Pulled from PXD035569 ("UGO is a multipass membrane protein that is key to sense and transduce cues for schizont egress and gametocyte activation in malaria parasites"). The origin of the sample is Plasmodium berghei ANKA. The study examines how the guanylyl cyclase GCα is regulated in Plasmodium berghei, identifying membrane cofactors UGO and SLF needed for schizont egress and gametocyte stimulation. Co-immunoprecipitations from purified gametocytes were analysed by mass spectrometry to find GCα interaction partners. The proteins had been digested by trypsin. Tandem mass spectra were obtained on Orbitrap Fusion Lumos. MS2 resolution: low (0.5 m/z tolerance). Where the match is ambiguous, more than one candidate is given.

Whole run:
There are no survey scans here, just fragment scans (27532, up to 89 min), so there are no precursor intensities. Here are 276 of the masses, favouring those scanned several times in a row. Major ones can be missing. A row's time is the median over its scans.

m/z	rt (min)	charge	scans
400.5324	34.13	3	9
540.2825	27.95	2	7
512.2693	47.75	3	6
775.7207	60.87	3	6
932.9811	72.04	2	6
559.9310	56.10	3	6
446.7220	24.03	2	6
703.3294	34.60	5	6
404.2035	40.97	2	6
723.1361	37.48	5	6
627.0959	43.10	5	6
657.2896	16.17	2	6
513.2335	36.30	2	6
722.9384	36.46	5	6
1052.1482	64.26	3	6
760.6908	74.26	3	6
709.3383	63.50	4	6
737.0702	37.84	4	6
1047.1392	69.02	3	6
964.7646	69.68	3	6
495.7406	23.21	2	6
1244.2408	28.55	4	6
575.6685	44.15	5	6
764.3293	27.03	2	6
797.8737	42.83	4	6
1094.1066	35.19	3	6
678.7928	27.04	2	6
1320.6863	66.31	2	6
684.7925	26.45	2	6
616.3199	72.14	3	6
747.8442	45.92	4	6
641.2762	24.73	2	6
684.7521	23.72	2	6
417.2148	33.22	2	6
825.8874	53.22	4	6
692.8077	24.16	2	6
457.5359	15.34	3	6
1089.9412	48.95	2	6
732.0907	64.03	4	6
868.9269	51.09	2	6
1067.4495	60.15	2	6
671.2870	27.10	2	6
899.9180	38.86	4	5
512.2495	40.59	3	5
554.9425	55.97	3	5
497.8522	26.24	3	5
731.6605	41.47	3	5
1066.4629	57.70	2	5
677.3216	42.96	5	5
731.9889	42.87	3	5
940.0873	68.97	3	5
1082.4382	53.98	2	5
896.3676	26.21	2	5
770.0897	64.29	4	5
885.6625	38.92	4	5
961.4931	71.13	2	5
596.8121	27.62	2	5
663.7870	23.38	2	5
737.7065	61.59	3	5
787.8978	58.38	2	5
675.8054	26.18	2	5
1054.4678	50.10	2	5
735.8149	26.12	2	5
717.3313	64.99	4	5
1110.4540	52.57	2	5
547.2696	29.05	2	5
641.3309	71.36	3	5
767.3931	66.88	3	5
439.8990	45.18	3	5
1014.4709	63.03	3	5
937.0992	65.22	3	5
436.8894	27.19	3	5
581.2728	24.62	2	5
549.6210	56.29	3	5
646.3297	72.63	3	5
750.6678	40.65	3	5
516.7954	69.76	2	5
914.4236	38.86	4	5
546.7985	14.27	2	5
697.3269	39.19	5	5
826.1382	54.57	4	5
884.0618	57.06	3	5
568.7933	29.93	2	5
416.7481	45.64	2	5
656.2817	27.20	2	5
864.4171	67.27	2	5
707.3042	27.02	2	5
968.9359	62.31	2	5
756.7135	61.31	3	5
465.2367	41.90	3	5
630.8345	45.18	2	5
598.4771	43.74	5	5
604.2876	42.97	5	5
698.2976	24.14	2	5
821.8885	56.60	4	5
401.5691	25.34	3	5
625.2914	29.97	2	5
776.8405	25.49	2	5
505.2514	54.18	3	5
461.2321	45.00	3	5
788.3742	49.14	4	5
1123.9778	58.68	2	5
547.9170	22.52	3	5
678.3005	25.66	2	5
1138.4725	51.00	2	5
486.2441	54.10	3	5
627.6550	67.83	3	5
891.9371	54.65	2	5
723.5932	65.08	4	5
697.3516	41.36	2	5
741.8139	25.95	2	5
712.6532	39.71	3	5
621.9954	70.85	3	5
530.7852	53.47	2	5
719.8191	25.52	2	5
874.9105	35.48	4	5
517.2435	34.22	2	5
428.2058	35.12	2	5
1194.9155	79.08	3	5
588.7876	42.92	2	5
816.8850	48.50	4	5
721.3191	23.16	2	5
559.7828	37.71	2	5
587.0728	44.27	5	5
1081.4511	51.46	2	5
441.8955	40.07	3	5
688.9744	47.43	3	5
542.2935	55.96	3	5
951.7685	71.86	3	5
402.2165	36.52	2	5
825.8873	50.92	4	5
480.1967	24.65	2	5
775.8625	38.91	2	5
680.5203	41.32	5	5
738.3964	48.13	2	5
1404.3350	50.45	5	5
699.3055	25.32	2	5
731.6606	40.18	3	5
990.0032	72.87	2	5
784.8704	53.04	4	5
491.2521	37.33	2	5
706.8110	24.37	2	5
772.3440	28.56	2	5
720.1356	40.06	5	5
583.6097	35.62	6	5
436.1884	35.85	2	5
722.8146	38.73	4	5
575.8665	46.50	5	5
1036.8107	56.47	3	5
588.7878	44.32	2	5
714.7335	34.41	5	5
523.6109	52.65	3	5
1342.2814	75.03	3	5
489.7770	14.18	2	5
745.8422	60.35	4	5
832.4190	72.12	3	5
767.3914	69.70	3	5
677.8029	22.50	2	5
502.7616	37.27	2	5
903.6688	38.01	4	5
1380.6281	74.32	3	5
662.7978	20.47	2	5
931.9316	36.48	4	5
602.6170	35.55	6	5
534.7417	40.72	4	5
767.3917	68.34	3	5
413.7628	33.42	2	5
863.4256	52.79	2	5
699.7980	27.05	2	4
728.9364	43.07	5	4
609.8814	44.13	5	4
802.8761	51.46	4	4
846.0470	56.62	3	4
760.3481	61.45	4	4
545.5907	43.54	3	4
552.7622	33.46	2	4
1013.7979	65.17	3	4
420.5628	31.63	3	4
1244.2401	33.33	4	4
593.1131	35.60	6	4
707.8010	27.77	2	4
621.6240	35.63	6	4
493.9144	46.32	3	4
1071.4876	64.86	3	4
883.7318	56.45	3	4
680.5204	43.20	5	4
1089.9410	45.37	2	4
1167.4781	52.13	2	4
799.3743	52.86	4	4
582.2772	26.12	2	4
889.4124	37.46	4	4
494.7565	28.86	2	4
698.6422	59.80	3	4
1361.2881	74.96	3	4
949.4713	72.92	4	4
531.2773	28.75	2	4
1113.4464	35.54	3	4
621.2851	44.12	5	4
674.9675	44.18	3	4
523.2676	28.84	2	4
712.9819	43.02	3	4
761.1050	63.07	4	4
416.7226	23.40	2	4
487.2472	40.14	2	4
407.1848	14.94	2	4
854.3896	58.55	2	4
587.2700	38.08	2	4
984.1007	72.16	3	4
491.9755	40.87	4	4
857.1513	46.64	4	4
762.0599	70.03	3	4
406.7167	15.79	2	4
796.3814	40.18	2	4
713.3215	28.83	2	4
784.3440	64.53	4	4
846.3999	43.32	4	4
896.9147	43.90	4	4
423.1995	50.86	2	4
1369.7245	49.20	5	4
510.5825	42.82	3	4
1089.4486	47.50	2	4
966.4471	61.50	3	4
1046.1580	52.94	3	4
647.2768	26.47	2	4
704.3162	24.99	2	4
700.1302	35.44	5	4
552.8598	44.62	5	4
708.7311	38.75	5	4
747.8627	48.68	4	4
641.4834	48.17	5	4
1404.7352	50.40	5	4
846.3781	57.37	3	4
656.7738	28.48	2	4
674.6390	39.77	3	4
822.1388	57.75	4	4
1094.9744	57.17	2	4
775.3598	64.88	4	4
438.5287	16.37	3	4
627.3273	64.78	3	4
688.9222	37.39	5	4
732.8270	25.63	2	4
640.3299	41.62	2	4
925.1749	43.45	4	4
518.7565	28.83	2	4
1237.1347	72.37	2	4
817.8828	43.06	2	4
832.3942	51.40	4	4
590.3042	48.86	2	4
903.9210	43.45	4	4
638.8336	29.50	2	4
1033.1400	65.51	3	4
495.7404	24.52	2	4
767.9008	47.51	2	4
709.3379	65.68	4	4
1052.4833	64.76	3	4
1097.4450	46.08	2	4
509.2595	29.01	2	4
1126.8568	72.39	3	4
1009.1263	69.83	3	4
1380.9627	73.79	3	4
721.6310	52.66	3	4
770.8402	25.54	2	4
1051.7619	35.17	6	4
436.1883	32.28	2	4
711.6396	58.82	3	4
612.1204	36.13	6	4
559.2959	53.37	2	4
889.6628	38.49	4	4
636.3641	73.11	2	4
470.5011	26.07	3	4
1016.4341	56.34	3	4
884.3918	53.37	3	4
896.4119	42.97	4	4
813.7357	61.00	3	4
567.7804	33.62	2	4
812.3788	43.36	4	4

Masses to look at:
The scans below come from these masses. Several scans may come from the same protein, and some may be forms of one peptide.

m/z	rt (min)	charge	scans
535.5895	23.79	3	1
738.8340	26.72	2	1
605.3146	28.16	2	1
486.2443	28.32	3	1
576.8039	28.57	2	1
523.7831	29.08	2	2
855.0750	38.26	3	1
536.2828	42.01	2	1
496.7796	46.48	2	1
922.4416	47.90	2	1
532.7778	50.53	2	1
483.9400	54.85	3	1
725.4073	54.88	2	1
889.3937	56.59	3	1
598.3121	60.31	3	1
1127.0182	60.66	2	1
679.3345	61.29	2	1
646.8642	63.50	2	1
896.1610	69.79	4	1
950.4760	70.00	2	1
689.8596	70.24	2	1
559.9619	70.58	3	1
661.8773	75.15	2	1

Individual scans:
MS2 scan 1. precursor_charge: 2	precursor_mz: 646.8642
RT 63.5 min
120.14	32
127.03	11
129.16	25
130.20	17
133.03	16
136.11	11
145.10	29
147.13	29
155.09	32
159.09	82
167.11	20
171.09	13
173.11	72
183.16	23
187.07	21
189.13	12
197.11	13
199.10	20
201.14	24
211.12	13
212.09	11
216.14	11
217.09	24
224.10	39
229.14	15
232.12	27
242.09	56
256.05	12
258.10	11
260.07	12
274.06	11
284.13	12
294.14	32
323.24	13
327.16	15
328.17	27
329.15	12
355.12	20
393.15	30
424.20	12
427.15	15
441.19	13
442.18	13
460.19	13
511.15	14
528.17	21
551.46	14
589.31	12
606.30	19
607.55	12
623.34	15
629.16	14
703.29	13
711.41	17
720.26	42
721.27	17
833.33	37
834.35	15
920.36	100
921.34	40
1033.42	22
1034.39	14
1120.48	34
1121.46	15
Annotated peaks: immonium F 120.14; y1+ 147.13; b2+ 173.11; b3+ 260.07; y2+ 294.14; b4-H2O+ 355.12; y3+ 393.15; b5+ 460.19; y5+ 606.30; y6-NH3+ 703.29; y6+ 720.26; y6+ M+1 721.27; y7+ 833.33; y7+ M+1 834.35; y8+ 920.36; y8+ M+1 921.34; y9+ 1033.42; y9+ M+1 1034.39; y10+ 1120.48; y10+ M+1 1121.46
Peptide matches:
1. ATSLSINNVVFK [99%]

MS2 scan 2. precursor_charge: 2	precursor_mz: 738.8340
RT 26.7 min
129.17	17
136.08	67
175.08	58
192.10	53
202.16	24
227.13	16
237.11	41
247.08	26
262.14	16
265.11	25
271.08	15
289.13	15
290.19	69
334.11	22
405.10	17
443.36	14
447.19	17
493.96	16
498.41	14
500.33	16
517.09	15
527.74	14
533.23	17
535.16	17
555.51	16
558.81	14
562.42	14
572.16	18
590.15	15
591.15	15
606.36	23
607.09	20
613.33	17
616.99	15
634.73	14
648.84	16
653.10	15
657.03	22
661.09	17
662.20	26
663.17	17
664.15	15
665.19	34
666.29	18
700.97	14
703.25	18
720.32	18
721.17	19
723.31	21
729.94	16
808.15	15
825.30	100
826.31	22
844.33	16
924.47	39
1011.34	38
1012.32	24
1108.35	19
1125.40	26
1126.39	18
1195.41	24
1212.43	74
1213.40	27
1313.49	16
Annotated peaks: y1+ 175.08; a2+ 237.11; b2-H2O+ 247.08; b2+ 265.11; y2+ 290.19; b3-H2O+ 334.11; y3+ 405.10; y4+ 533.23; b5-H2O+ 535.16; y5+ 662.20; precursor-H2O++ 729.94; y6+ 825.30; y6+ M+1 826.31; y7+ 924.47; y8+ 1011.34; y8+ M+1 1012.32; y9-NH3+ 1108.35; y9+ 1125.40; y9+ M+1 1126.39; y10-NH3+ 1195.41; y10+ 1212.43; y10+ M+1 1213.40; y11+ 1313.49
Peptide matches:
1. YTSNSVYEKDDR [99%]

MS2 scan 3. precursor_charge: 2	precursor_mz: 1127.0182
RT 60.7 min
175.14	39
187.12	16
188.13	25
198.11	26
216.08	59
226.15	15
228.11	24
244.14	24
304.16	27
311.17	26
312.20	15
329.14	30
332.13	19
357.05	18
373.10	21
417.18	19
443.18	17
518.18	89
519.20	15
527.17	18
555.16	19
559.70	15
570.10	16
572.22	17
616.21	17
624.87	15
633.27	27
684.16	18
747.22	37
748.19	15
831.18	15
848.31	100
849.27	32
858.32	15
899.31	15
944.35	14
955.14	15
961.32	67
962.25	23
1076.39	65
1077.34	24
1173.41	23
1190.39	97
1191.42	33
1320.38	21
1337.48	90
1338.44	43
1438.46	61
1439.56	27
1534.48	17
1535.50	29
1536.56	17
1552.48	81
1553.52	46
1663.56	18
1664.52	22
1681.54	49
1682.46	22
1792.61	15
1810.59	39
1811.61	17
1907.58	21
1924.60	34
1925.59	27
Annotated peaks: y1+ 175.14; a2+ 188.13; b2-H2O+ 198.11; b2+ 216.08; y2+ 304.16; b3-H2O+ 311.17; b3+ 329.14; y3+ 417.18; b4+ 443.18; y4+ 518.18; y4+ M+1 519.20; b5-NH3+ 555.16; b5+ 572.22; y5-NH3+ 616.21; y5+ 633.27; b6-NH3+ 684.16; y6+ 747.22; y6+ M+1 748.19; y7-NH3+ 831.18; y7+ 848.31; y7+ M+1 849.27; b8-NH3+ 899.31; y8-NH3+ 944.35; y8+ 961.32; y8+ M+1 962.25; y9+ 1076.39; y9+ M+1 1077.34; y10-NH3+ 1173.41; y10+ 1190.39; y10+ M+1 1191.42; y11-NH3+ 1320.38; y11+ 1337.48; y11+ M+1 1338.44; y12+ 1438.46; y12+ M+1 1439.56; y13-NH3+ 1535.50; y13-NH3+ M+1 1536.56; y13+ 1552.48; y13+ M+1 1553.52; y14-H2O+ 1663.56; y14-NH3+ 1664.52; y14+ 1681.54; y14+ M+1 1682.46; y15-H2O+ 1792.61; y15+ 1810.59; y15+ M+1 1811.61; y16+ 1924.60; y16+ M+1 1925.59
Peptide matches:
1. NTLNEENTFNDITNDTIER [99%]

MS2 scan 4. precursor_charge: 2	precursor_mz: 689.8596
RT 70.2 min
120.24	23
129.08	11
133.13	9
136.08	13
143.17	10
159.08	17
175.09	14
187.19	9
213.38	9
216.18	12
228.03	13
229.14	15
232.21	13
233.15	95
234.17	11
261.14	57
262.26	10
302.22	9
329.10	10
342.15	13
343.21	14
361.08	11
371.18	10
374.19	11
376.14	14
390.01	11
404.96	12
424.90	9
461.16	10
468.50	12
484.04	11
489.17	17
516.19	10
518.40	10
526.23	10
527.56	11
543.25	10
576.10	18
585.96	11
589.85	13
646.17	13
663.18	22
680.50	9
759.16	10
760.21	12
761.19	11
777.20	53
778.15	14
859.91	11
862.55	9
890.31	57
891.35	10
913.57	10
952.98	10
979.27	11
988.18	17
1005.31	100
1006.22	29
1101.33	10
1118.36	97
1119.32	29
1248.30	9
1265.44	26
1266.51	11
Annotated peaks: immonium W 159.08; y1+ 175.09; a2+ 233.15; b2+ 261.14; y2+ 361.08; b3+ 374.19; a4+ 461.16; b4+ 489.17; y4+ 576.10; y5-NH3+ 646.17; y5+ 663.18; y6-NH3+ 760.21; y6+ 777.20; y6+ M+1 778.15; y7+ 890.31; y7+ M+1 891.35; y8+ 1005.31; y8+ M+1 1006.22; y9+ 1118.36; y9+ M+1 1119.32; y10+ 1265.44; y10+ M+1 1266.51
Peptide matches:
1. IFIDLNSNTWR [99%]

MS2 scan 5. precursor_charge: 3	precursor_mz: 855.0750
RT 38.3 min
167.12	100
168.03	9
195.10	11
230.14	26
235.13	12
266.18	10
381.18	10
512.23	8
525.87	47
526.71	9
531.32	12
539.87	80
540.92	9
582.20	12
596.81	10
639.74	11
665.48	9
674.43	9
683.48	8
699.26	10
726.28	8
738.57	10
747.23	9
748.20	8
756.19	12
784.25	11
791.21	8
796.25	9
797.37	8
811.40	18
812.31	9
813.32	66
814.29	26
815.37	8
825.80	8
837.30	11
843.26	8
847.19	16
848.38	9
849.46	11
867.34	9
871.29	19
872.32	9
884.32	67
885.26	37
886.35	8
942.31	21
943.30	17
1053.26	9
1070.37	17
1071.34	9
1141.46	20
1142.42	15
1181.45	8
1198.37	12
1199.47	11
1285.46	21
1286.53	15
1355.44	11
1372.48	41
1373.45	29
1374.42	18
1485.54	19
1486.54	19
Annotated peaks: b9++ 539.87; y5-NH3+ 582.20; b11++ 639.74; b12-H2O++ 674.43; b12++ 683.48; b13++ 747.23; y7+ 784.25; b7-NH3+ 796.25; b14++ 811.40; b7+ 813.32; b7+ M+1 814.29; b15++ 847.19; y8+ 871.29; y8+ M+1 872.32; b8+ 884.32; b8+ M+1 885.26; y9+ 942.31; y10+ 1070.37; y10+ M+1 1071.34; y11-NH3+ 1181.45; y11+ 1198.37; y11+ M+1 1199.47; y12+ 1285.46; y12+ M+1 1286.53; y13-NH3+ 1355.44; y13+ 1372.48; y13+ M+1 1373.45; y14+ 1485.54; y14+ M+1 1486.54
Peptide matches:
1. RLLEGEDAH[Carbamidomethyl]LSSQQASGQSYSSR [40%]
2. other [60%]

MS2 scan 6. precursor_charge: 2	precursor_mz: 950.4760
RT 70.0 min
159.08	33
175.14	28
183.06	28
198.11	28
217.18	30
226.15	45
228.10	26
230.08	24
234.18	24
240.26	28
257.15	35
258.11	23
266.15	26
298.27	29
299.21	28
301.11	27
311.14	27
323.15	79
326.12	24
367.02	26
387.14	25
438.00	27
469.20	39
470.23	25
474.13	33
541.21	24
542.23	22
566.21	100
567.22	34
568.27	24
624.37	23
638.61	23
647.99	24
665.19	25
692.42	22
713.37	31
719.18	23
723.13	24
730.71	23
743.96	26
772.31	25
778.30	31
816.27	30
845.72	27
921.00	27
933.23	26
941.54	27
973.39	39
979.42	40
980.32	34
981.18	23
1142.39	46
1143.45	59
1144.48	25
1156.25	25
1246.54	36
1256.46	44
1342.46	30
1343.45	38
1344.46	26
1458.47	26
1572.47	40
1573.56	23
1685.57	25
Annotated peaks: y1+ 175.14; a3+ 301.11; b3-H2O+ 311.14; y3+ 387.14; y4+ 474.13; b5-NH3+ 541.21; y7+ 816.27; precursor-H2O++ 941.54; y8+ 979.42; y9+ 1142.39; y11+ 1342.46
Peptide matches:
1. QSINDSLYYLNDSVIR [90%]

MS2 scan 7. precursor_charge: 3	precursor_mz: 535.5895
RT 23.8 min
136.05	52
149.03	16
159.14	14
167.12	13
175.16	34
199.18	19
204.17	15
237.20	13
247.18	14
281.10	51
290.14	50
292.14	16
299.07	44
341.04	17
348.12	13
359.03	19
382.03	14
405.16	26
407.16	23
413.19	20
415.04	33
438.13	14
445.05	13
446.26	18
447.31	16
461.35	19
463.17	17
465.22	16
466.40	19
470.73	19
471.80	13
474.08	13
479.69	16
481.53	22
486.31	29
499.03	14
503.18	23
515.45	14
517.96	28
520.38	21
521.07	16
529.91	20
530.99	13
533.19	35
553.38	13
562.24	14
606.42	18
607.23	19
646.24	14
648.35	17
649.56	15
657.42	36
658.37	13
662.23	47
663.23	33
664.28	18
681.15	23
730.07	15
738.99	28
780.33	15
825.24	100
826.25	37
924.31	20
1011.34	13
Compared with scan 2, this peptide measures about 128.09 Da heavier. Shared peaks include scan 2's y1+, y2+, y3+, y4+, y5+, y6+, y7+ and y8+.
Annotated peaks: immonium Y 136.05; y1+ 175.16; y2+ 290.14; b2+ 292.14; b6++ 341.04; y3+ 405.16; y6++ 413.19; y4+ 533.19; y11++ 657.42; y5+ 662.23; b6+ 681.15; y12++ 738.99; b7+ 780.33; y6+ 825.24; y6+ M+1 826.25; y7+ 924.31; y8+ 1011.34
Peptide matches:
1. KYTSNSVYEKDDR [99%]

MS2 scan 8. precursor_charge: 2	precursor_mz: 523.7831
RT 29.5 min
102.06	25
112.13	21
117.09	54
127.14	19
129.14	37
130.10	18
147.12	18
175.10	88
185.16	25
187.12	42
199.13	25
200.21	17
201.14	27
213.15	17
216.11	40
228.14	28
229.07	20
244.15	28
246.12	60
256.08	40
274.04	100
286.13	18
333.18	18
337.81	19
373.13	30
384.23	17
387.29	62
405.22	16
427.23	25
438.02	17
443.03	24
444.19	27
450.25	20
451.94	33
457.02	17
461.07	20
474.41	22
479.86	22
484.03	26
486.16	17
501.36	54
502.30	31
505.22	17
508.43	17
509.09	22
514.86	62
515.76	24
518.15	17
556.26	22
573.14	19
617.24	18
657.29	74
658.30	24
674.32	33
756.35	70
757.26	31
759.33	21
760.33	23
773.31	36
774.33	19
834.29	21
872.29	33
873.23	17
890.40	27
Annotated peaks: a1+ 117.09; y1+ 175.10; a2+ 246.12; b2-H2O+ 256.08; b2+ 274.04; y5++ 337.81; b3+ 373.13; y6++ 387.29; y3-NH3+ 427.23; y3+ 444.19; y7++ 451.94; precursor-H2O++ 514.86; y4-NH3+ 556.26; y4+ 573.14; y5+ 674.32; y6+ 773.31; y6+ M+1 774.33; b7+ 872.29; b7+ M+1 873.23
Peptide matches:
1. [Carbamidomethyl]-SEVTELRR [60%]
2. SE[Carbamidomethyl]VTELRR [15%]
3. other [25%]

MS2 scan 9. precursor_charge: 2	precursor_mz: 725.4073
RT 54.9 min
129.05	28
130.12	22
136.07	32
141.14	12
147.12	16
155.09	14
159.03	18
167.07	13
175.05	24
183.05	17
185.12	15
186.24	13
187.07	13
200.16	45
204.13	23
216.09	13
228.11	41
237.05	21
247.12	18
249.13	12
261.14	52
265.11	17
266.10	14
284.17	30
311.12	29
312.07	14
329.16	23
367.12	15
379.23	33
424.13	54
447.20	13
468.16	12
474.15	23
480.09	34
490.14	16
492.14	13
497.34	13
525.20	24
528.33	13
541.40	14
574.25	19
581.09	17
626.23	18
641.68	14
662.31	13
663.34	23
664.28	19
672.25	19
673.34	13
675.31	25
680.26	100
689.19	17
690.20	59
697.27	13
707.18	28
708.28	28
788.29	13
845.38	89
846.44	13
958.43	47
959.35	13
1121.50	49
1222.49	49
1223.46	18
Annotated peaks: immonium Y 136.07; y1+ 175.05; a2+ 200.16; b2+ 228.11; b3-H2O+ 311.12; b3+ 329.16; b4-H2O+ 474.15; y9++ 480.09; b4+ 492.14; y5+ 574.25; b6+ 662.31; y6+ 675.31; y7+ 788.29; y8+ 845.38; y8+ M+1 846.44; y9+ 958.43; y9+ M+1 959.35; y10+ 1121.50; y11+ 1222.49; y11+ M+1 1223.46
Peptide matches:
1. NLTYLGITGVKDR [99%]

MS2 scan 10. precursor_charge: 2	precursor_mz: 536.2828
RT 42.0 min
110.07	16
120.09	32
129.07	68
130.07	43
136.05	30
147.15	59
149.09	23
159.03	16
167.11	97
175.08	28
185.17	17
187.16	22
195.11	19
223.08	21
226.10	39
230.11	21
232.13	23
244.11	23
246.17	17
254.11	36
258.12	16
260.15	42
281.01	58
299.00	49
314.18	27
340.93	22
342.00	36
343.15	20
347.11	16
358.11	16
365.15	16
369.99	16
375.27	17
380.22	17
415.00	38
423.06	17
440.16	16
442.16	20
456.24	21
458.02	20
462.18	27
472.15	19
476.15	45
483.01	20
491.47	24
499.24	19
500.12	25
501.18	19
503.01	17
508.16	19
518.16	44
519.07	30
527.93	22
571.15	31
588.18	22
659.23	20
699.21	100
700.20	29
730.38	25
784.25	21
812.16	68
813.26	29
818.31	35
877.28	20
Annotated peaks: immonium F 120.09; y1-H2O+ 129.07; y1+ 147.15; a1+ 167.11; y2+ 260.15; a2+ 314.18; b2+ 342.00; b3+ 456.24; b4+ 571.15; b5+ 699.21; b5+ M+1 700.20; y6+ 730.38; b6+ 812.16; b6+ M+1 813.26; y7+ 877.28
Peptide matches:
1. H[Carbamidomethyl]FNDQILK [75%]
2. [Carbamidomethyl]-HFNDQILK [15%]

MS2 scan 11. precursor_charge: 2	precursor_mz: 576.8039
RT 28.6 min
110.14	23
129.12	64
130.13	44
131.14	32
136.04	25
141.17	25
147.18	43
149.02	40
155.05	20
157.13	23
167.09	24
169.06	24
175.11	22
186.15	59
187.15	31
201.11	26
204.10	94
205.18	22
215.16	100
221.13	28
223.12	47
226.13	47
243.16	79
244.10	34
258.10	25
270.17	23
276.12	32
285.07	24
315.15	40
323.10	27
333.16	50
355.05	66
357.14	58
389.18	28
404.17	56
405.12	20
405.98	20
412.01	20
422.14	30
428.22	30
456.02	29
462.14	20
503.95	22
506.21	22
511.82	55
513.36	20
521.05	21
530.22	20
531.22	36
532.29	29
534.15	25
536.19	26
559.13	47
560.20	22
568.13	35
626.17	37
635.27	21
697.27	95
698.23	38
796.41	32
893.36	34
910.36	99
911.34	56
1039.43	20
Annotated peaks: immonium H 110.14; y1-H2O+ 129.12; y1+ 147.18; a2+ 215.16; b2+ 243.16; y2-H2O+ 258.10; y2+ 276.12; b3+ 357.14; b4+ 456.02; b9++ 503.95; precursor-H2O++ 568.13; y5+ 626.17; y6+ 697.27; y6+ M+1 698.23; y7+ 796.41; y8+ 910.36; y8+ M+1 911.34; y9+ 1039.43
Peptide matches:
1. LENVANHVEK [99%]

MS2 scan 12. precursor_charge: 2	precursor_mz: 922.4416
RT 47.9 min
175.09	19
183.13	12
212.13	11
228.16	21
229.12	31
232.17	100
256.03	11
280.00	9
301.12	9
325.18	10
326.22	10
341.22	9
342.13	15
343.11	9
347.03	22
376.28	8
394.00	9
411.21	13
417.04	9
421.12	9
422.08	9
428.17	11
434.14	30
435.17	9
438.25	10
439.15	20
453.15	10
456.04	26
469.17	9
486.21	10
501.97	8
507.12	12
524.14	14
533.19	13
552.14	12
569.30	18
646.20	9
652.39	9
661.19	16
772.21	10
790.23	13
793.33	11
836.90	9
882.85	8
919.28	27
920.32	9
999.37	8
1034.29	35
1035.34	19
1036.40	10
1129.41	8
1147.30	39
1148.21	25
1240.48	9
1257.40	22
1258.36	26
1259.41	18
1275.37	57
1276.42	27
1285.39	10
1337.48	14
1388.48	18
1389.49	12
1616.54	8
Annotated peaks: y1+ 175.09; b2+ 228.16; y2+ 232.17; b3-NH3+ 325.18; b3+ 342.13; y3+ 347.03; y4-NH3+ 417.04; a4+ 428.17; y4+ 434.14; y4+ M+1 435.17; b4-H2O+ 438.25; b4-NH3+ 439.15; b4+ 456.04; y5+ 533.19; b5-NH3+ 552.14; b5+ 569.30; y6+ 661.19; y7-H2O+ 772.21; y7+ 790.23; b7-NH3+ 793.33; y8+ 919.28; y8+ M+1 920.32; y9+ 1034.29; y9+ M+1 1035.34; y10-H2O+ 1129.41; y10+ 1147.30; y10+ M+1 1148.21; y11-H2O+ 1257.40; y11-NH3+ 1258.36; y11-NH3+ M+1 1259.41; y11+ 1275.37; y11+ M+1 1276.42; y12+ 1388.48; y12+ M+1 1389.49; y14+ 1616.54
Peptide matches:
1. LNNNIQLDEEQVSN[Deamidated]GR [99%]

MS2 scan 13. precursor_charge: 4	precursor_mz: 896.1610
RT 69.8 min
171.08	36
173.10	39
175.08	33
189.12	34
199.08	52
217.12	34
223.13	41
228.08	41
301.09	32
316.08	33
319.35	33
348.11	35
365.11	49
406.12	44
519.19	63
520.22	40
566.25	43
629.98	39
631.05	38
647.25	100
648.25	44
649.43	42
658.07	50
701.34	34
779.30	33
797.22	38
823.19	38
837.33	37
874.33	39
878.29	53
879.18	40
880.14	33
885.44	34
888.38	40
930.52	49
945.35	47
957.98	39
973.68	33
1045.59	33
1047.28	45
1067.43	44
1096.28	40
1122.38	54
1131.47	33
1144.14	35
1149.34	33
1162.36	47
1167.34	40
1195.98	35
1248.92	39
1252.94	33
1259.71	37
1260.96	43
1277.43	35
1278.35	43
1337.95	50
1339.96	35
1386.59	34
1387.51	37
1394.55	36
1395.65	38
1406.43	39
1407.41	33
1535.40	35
Annotated peaks: y1+ 175.08; a2+ 189.12; b2+ 217.12; y2-H2O+ 228.08; y3+ 406.12; y4+ 519.19; y5+ 647.25; y5+ M+1 648.25; y7+ 874.33; y15++ 945.35; y28+++ 1122.38; y9+ 1162.36; y10+ 1277.43; y22++ 1337.95; y23++ 1394.55; y11+ 1406.43; y11+ M+1 1407.41; y12+ 1535.40
Peptide matches:
1. ESINSYVLSAEKEIEDTHEEDC[Carbamidomethyl]QNIQLC[Carbamidomethyl]AR isolated at M+1 [90%]

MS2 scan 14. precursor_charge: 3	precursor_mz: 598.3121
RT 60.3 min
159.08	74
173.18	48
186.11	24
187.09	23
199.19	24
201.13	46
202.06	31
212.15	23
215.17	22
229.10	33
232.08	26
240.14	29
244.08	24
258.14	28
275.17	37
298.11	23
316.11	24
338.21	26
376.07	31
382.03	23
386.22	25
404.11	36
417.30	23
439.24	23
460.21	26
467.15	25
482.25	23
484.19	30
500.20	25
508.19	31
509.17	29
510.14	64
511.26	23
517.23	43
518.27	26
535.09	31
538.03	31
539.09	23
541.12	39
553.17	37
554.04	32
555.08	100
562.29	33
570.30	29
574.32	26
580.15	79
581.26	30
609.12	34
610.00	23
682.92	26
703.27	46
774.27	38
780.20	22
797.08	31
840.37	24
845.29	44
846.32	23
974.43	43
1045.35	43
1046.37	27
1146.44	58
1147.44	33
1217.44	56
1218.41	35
Annotated peaks: immonium W 159.08; b2+ 201.13; b4++ 215.17; y2-NH3+ 258.14; y2+ 275.17; y3+ 404.11; y4-NH3+ 500.20; b10++ 510.14; y4+ 517.23; y11++ 609.12; y12++ 682.92; y5+ 703.27; y6+ 774.27; y14++ 797.08; y15++ 840.37; y7+ 845.29; y7+ M+1 846.32; y8+ 974.43; y9+ 1045.35; y9+ M+1 1046.37; y10+ 1146.44; y10+ M+1 1147.44; y11+ 1217.44; y11+ M+1 1218.41
Peptide matches:
1. LSNNFATAEAAWIEKK [99%]

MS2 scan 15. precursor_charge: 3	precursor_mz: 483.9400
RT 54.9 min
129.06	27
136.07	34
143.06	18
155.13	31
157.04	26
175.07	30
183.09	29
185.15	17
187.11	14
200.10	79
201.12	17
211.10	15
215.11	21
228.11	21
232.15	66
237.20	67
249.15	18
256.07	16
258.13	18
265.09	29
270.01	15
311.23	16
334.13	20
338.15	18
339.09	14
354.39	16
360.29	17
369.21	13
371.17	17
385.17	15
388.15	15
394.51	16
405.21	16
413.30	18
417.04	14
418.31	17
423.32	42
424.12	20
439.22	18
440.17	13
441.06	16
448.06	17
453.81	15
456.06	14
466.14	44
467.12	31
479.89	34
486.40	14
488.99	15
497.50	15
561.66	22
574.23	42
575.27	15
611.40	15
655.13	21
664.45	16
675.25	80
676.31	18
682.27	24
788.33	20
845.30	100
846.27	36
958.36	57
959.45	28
The same neutral mass as scan 9, in a different charge state and at about the same time. Shared peaks include scan 9's b2+, y1+, y5+, y6+, y7+, y8+, y9+ and y9++.
Annotated peaks: immonium Y 136.07; y1-H2O+ 157.04; y1+ 175.07; a2+ 200.10; b2-NH3+ 211.10; b2+ 228.11; y6++ 338.15; b7++ 388.15; y7++ 394.51; y3+ 418.31; y8++ 423.32; y9++ 479.89; y5+ 574.23; y5+ M+1 575.27; y6+ 675.25; y6+ M+1 676.31; y7+ 788.33; y8+ 845.30; y8+ M+1 846.27; y9+ 958.36; y9+ M+1 959.45
Peptide matches:
1. NLTYLGITGVKDR [99%]

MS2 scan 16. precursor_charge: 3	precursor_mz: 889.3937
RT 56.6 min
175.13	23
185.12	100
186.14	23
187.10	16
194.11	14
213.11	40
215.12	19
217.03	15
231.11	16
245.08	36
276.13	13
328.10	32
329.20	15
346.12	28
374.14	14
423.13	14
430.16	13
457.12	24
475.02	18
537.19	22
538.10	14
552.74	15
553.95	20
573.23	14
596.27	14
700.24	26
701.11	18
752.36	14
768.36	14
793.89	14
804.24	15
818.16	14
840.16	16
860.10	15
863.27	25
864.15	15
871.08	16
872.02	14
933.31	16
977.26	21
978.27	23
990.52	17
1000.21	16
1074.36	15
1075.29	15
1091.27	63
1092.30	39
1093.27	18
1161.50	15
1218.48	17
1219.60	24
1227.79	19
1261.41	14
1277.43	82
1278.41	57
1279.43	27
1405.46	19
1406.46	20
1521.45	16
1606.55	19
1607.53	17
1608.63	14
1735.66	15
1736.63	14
Annotated peaks: y1+ 175.13; a2+ 185.12; b2+ 213.11; y2+ 276.13; b3+ 328.10; y3+ 423.13; b4+ 457.12; y4+ 537.19; y5+ 700.24; y12++ 804.24; y6+ 863.27; y6+ M+1 864.15; y14++ 933.31; y7+ 977.26; y15++ 990.52; y8-NH3+ 1074.36; y8+ 1091.27; y8+ M+1 1092.30; y19-H2O++ 1218.48; y19++ 1227.79; b11+ 1261.41; y9+ 1277.43; y9+ M+1 1278.41; y10+ 1405.46; y10+ M+1 1406.46; y12+ 1606.55; y12+ M+1 1607.53; y13+ 1735.66; y13+ M+1 1736.63
Peptide matches:
1. IVDETEDEESNKWNNYYNFTR [99%]

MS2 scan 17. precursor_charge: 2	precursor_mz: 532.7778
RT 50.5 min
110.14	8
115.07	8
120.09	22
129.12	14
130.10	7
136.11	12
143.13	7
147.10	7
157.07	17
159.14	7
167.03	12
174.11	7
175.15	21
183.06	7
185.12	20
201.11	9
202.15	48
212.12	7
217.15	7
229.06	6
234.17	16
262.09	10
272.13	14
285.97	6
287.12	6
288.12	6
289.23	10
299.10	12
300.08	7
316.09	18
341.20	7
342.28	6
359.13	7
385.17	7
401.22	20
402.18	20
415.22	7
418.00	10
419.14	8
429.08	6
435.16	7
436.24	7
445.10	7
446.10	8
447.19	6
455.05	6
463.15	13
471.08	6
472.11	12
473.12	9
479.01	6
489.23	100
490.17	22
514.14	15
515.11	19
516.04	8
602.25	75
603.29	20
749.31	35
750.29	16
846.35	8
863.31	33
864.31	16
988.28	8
Annotated peaks: immonium F 120.09; y1-H2O+ 157.07; a2+ 174.11; y1+ 175.15; b2-NH3+ 185.12; b2+ 202.15; y2-NH3+ 272.13; a3+ 288.12; y2+ 289.23; b3-NH3+ 299.10; b3+ 316.09; y3-NH3+ 385.17; a4+ 435.16; b4-H2O+ 445.10; b4-NH3+ 446.10; b4+ 463.15; y4-H2O+ 471.08; y4-NH3+ 472.11; y4+ 489.23; y4+ M+1 490.17; y5+ 602.25; y5+ M+1 603.29; y6+ 749.31; y6+ M+1 750.29; y7-NH3+ 846.35; y7+ 863.31; y7+ M+1 864.31
Peptide matches:
1. SNNFISLNR [99%]

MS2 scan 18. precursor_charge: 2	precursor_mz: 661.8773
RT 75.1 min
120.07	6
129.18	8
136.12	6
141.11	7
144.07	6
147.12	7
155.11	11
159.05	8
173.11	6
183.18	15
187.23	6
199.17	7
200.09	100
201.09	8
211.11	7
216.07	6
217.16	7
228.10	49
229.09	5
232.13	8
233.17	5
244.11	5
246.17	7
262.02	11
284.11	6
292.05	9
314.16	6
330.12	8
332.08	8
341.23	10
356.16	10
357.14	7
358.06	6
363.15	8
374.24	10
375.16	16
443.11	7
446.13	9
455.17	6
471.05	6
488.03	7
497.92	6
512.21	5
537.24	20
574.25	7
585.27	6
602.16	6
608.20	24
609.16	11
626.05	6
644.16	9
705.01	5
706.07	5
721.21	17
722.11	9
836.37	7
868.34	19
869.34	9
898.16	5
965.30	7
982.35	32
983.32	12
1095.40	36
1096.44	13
Annotated peaks: immonium F 120.07; immonium Y 136.12; y1+ 147.12; a2+ 200.09; b2-NH3+ 211.11; b2+ 228.10; y2+ 246.17; b3+ 341.23; y3-H2O+ 356.16; y3+ 374.24; b4+ 455.17; y4+ 537.24; a5+ 574.25; b5-NH3+ 585.27; b5+ 602.16; y5+ 608.20; y5+ M+1 609.16; y6+ 721.21; y6+ M+1 722.11; y7+ 868.34; y7+ M+1 869.34; y8-NH3+ 965.30; y8+ 982.35; y8+ M+1 983.32; y9+ 1095.40; y9+ M+1 1096.44
Peptide matches:
1. NIINFIAYQVK [99%]

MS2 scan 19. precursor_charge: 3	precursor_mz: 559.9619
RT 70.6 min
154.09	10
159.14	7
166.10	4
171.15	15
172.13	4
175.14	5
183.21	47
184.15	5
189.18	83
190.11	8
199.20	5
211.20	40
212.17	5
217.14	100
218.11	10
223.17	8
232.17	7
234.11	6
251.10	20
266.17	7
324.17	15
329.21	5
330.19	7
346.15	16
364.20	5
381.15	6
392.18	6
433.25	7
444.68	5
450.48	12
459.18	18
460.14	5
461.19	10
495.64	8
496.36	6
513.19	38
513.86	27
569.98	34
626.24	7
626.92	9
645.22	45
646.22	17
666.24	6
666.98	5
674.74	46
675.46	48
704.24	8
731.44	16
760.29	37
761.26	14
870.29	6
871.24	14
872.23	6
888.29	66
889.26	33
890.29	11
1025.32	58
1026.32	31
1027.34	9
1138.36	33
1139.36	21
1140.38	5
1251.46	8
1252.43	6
Annotated peaks: immonium W 159.14; y1+ 175.14; a2+ 189.18; b2+ 217.14; y2+ 232.17; y3-NH3+ 329.21; b3+ 330.19; y3+ 346.15; y7++ 444.68; y11+++ or b8-H2O++ 450.48; y4+ 459.18; y4+ M+1 460.14; y8++ 513.19; y9++ 569.98; y10++ 626.24; y5+ 645.22; y5+ M+1 646.22; b11++ 666.98; y11++ 674.74; y12++ 731.44; y6+ 760.29; y6+ M+1 761.26; y7-H2O+ 870.29; y7-NH3+ 871.24; y7-NH3+ M+1 872.23; y7+ 888.29; y7+ M+1 889.26; y8+ 1025.32; y8+ M+1 1026.32; y9+ 1138.36; y9+ M+1 1139.36; y10+ 1251.46; y10+ M+1 1252.43
Peptide matches:
1. SELPILHQDWLNGR [99%]

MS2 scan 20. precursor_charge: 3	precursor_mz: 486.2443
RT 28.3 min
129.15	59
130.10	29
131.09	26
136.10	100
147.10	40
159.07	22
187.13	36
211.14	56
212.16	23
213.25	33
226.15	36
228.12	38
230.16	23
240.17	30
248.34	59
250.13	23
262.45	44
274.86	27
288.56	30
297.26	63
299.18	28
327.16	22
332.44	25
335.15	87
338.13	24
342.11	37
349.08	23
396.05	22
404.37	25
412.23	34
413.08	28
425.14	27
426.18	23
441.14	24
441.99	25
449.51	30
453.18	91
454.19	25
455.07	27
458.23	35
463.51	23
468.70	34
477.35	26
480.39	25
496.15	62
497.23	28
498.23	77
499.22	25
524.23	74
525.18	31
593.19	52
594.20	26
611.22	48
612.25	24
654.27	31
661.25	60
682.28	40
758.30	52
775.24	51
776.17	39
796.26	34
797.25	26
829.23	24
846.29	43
Annotated peaks: immonium Y 136.10; y1+ 147.10; b2+ 228.12; y2-H2O+ 230.16; y3+ 335.15; b7++ 342.11; b4+ 453.18; b4+ M+1 454.19; y4+ 498.23; y4+ M+1 499.22; b5+ 524.23; b5+ M+1 525.18; b6+ 611.22; b6+ M+1 612.25; y5+ 661.25; b7+ 682.28; y6+ 775.24; b8+ 796.26; y7+ 846.29
Peptide matches:
1. ARPQASANYYSTK [99%]

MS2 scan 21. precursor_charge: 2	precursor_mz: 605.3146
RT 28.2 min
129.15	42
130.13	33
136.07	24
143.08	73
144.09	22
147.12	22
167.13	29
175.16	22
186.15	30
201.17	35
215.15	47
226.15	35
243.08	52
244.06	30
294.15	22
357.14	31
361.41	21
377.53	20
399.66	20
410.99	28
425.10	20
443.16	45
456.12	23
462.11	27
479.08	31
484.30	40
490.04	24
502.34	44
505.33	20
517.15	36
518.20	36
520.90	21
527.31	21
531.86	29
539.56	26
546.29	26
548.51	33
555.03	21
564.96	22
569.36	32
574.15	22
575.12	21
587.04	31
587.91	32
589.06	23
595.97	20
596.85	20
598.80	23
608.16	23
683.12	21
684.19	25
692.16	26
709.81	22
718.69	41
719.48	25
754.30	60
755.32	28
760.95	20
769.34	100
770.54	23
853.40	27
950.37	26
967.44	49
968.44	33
Annotated peaks: y1-H2O+ 129.15; y1+ 147.12; a2+ 215.15; b2+ 243.08; b3+ 357.14; b4+ 456.12; y8++ 484.30; b5+ 527.31; y4+ 569.36; y6+ 754.30; y6+ M+1 755.32; y7+ 853.40; y8+ 967.44; y8+ M+1 968.44
Peptide matches:
1. LENVANHVE[Carbamidomethyl]K [40%]
2. LENVANH[Carbamidomethyl]VEK [30%]
3. other [30%]

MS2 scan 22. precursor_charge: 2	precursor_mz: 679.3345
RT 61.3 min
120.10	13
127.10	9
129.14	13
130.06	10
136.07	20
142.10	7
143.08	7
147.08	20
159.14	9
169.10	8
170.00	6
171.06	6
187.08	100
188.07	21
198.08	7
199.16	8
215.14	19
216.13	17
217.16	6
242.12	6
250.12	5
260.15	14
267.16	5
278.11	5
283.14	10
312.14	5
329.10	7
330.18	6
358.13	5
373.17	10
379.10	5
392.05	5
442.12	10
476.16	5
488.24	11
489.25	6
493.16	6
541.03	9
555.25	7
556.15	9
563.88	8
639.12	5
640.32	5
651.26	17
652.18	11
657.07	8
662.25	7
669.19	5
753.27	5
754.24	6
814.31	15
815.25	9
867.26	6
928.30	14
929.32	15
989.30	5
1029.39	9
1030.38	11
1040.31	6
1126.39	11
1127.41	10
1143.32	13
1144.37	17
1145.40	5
Annotated peaks: immonium Y 136.07; y1+ 147.08; a2+ 187.08; b2+ 215.14; y2-H2O+ 242.12; y2+ 260.15; b3-NH3+ 312.14; b3+ 329.10; y3+ 373.17; y4+ 488.24; y5+ 651.26; y6+ 814.31; y6+ M+1 815.25; y7+ 928.30; y8+ 1029.39; y9-NH3+ 1126.39; y9-NH3+ M+1 1127.41
Peptide matches:
1. DVNTNYYDIIK [99%]

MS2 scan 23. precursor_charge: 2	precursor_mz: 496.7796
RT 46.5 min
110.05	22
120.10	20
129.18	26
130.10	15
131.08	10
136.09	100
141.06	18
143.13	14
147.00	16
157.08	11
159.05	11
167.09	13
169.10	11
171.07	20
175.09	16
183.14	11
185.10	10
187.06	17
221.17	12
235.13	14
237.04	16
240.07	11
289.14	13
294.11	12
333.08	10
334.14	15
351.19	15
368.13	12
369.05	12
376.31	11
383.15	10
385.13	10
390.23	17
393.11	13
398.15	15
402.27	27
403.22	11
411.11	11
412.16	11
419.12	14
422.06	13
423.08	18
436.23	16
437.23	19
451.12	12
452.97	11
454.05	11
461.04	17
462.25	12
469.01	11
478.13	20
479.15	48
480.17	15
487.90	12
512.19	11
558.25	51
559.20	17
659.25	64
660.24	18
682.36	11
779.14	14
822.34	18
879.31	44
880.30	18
Annotated peaks: immonium Y 136.09; a2+ 143.13; y1-H2O+ 157.08; b2+ 171.07; y1+ 175.09; y2+ 289.14; b3+ 334.14; y3-NH3+ 385.13; y3+ 402.27; precursor-H2O++ 487.90; y5+ 558.25; y5+ M+1 559.20; y6+ 659.25; y6+ M+1 660.24; y7+ 822.34; y8+ 879.31; y8+ M+1 880.30
Peptide matches:
1. LGYTGVINR [99%]

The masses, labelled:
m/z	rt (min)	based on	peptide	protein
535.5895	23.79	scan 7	KYTSNSVYEKDDR	guanylate cyclase (A0A509ALT1)
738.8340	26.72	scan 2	YTSNSVYEKDDR	guanylate cyclase (A0A509ALT1)
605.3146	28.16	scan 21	LENVANHVE[Carbamidomethyl]K (only a guess)	guanylate cyclase (A0A509ALT1), if the peptide is right
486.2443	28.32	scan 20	ARPQASANYYSTK	guanylate cyclase (A0A509ALT1)
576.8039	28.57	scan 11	LENVANHVEK	guanylate cyclase (A0A509ALT1)
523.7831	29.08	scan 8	[Carbamidomethyl]-SEVTELRR (uncertain)	KRT16 of Homo sapiens (or a close relative), a contaminant, if the peptide is right
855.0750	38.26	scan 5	RLLEGEDAH[Carbamidomethyl]LSSQQASGQSYSSR (only a guess)	KRT16 of Homo sapiens (or a close relative), a contaminant, if the peptide is right
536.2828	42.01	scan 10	H[Carbamidomethyl]FNDQILK (site uncertain)	guanylate cyclase (A0A509ALT1)
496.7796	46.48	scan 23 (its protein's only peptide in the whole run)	LGYTGVINR	Dynamin-like protein, putative (A0A509APG4) (rests on one peptide)
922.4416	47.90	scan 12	LNNNIQLDEEQVSN[Deamidated]GR	guanylate cyclase (A0A509ALT1)
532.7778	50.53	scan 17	SNNFISLNR	guanylate cyclase (A0A509ALT1)
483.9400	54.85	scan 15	NLTYLGITGVKDR	guanylate cyclase (A0A509ALT1)
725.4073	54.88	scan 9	NLTYLGITGVKDR	guanylate cyclase (A0A509ALT1)
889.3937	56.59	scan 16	IVDETEDEESNKWNNYYNFTR	guanylate cyclase (A0A509ALT1)
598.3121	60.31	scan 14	LSNNFATAEAAWIEKK	guanylate cyclase (A0A509ALT1)
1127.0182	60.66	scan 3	NTLNEENTFNDITNDTIER	guanylate cyclase (A0A509ALT1)
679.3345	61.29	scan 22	DVNTNYYDIIK	guanylate cyclase (A0A509ALT1)
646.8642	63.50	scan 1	ATSLSINNVVFK	guanylate cyclase (A0A509ALT1)
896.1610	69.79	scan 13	ESINSYVLSAEKEIEDTHEEDC[Carbamidomethyl]QNIQLC[Carbamidomethyl]AR isolated at M+1	guanylate cyclase (A0A509ALT1)
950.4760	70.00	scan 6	QSINDSLYYLNDSVIR	guanylate cyclase (A0A509ALT1)
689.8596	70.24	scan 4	IFIDLNSNTWR	guanylate cyclase (A0A509ALT1)
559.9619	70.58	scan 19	SELPILHQDWLNGR	-
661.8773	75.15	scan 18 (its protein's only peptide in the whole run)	NIINFIAYQVK	Myosin E, putative (A0A509AAZ3) (rests on one peptide)

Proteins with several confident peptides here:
- Scans 1, 2, 3, 4, 6, 7, 9, 10, 11, 12, 13, 14, 15, 16, 17, 20 and 22: 16 peptides of guanylate cyclase (PBANKA_0910300, A0A509ALT1). These scans cover residues 39-54, 287-298, 780-798, 1044-1054, 1173-1185, 1243-1263, 1623-1645, 2169-2176, 2183-2198, 3074-3084, 3144-3159, 3192-3221, 3309-3321 and 3328-3336 of its 3859 residues. Scan 21 may belong here too.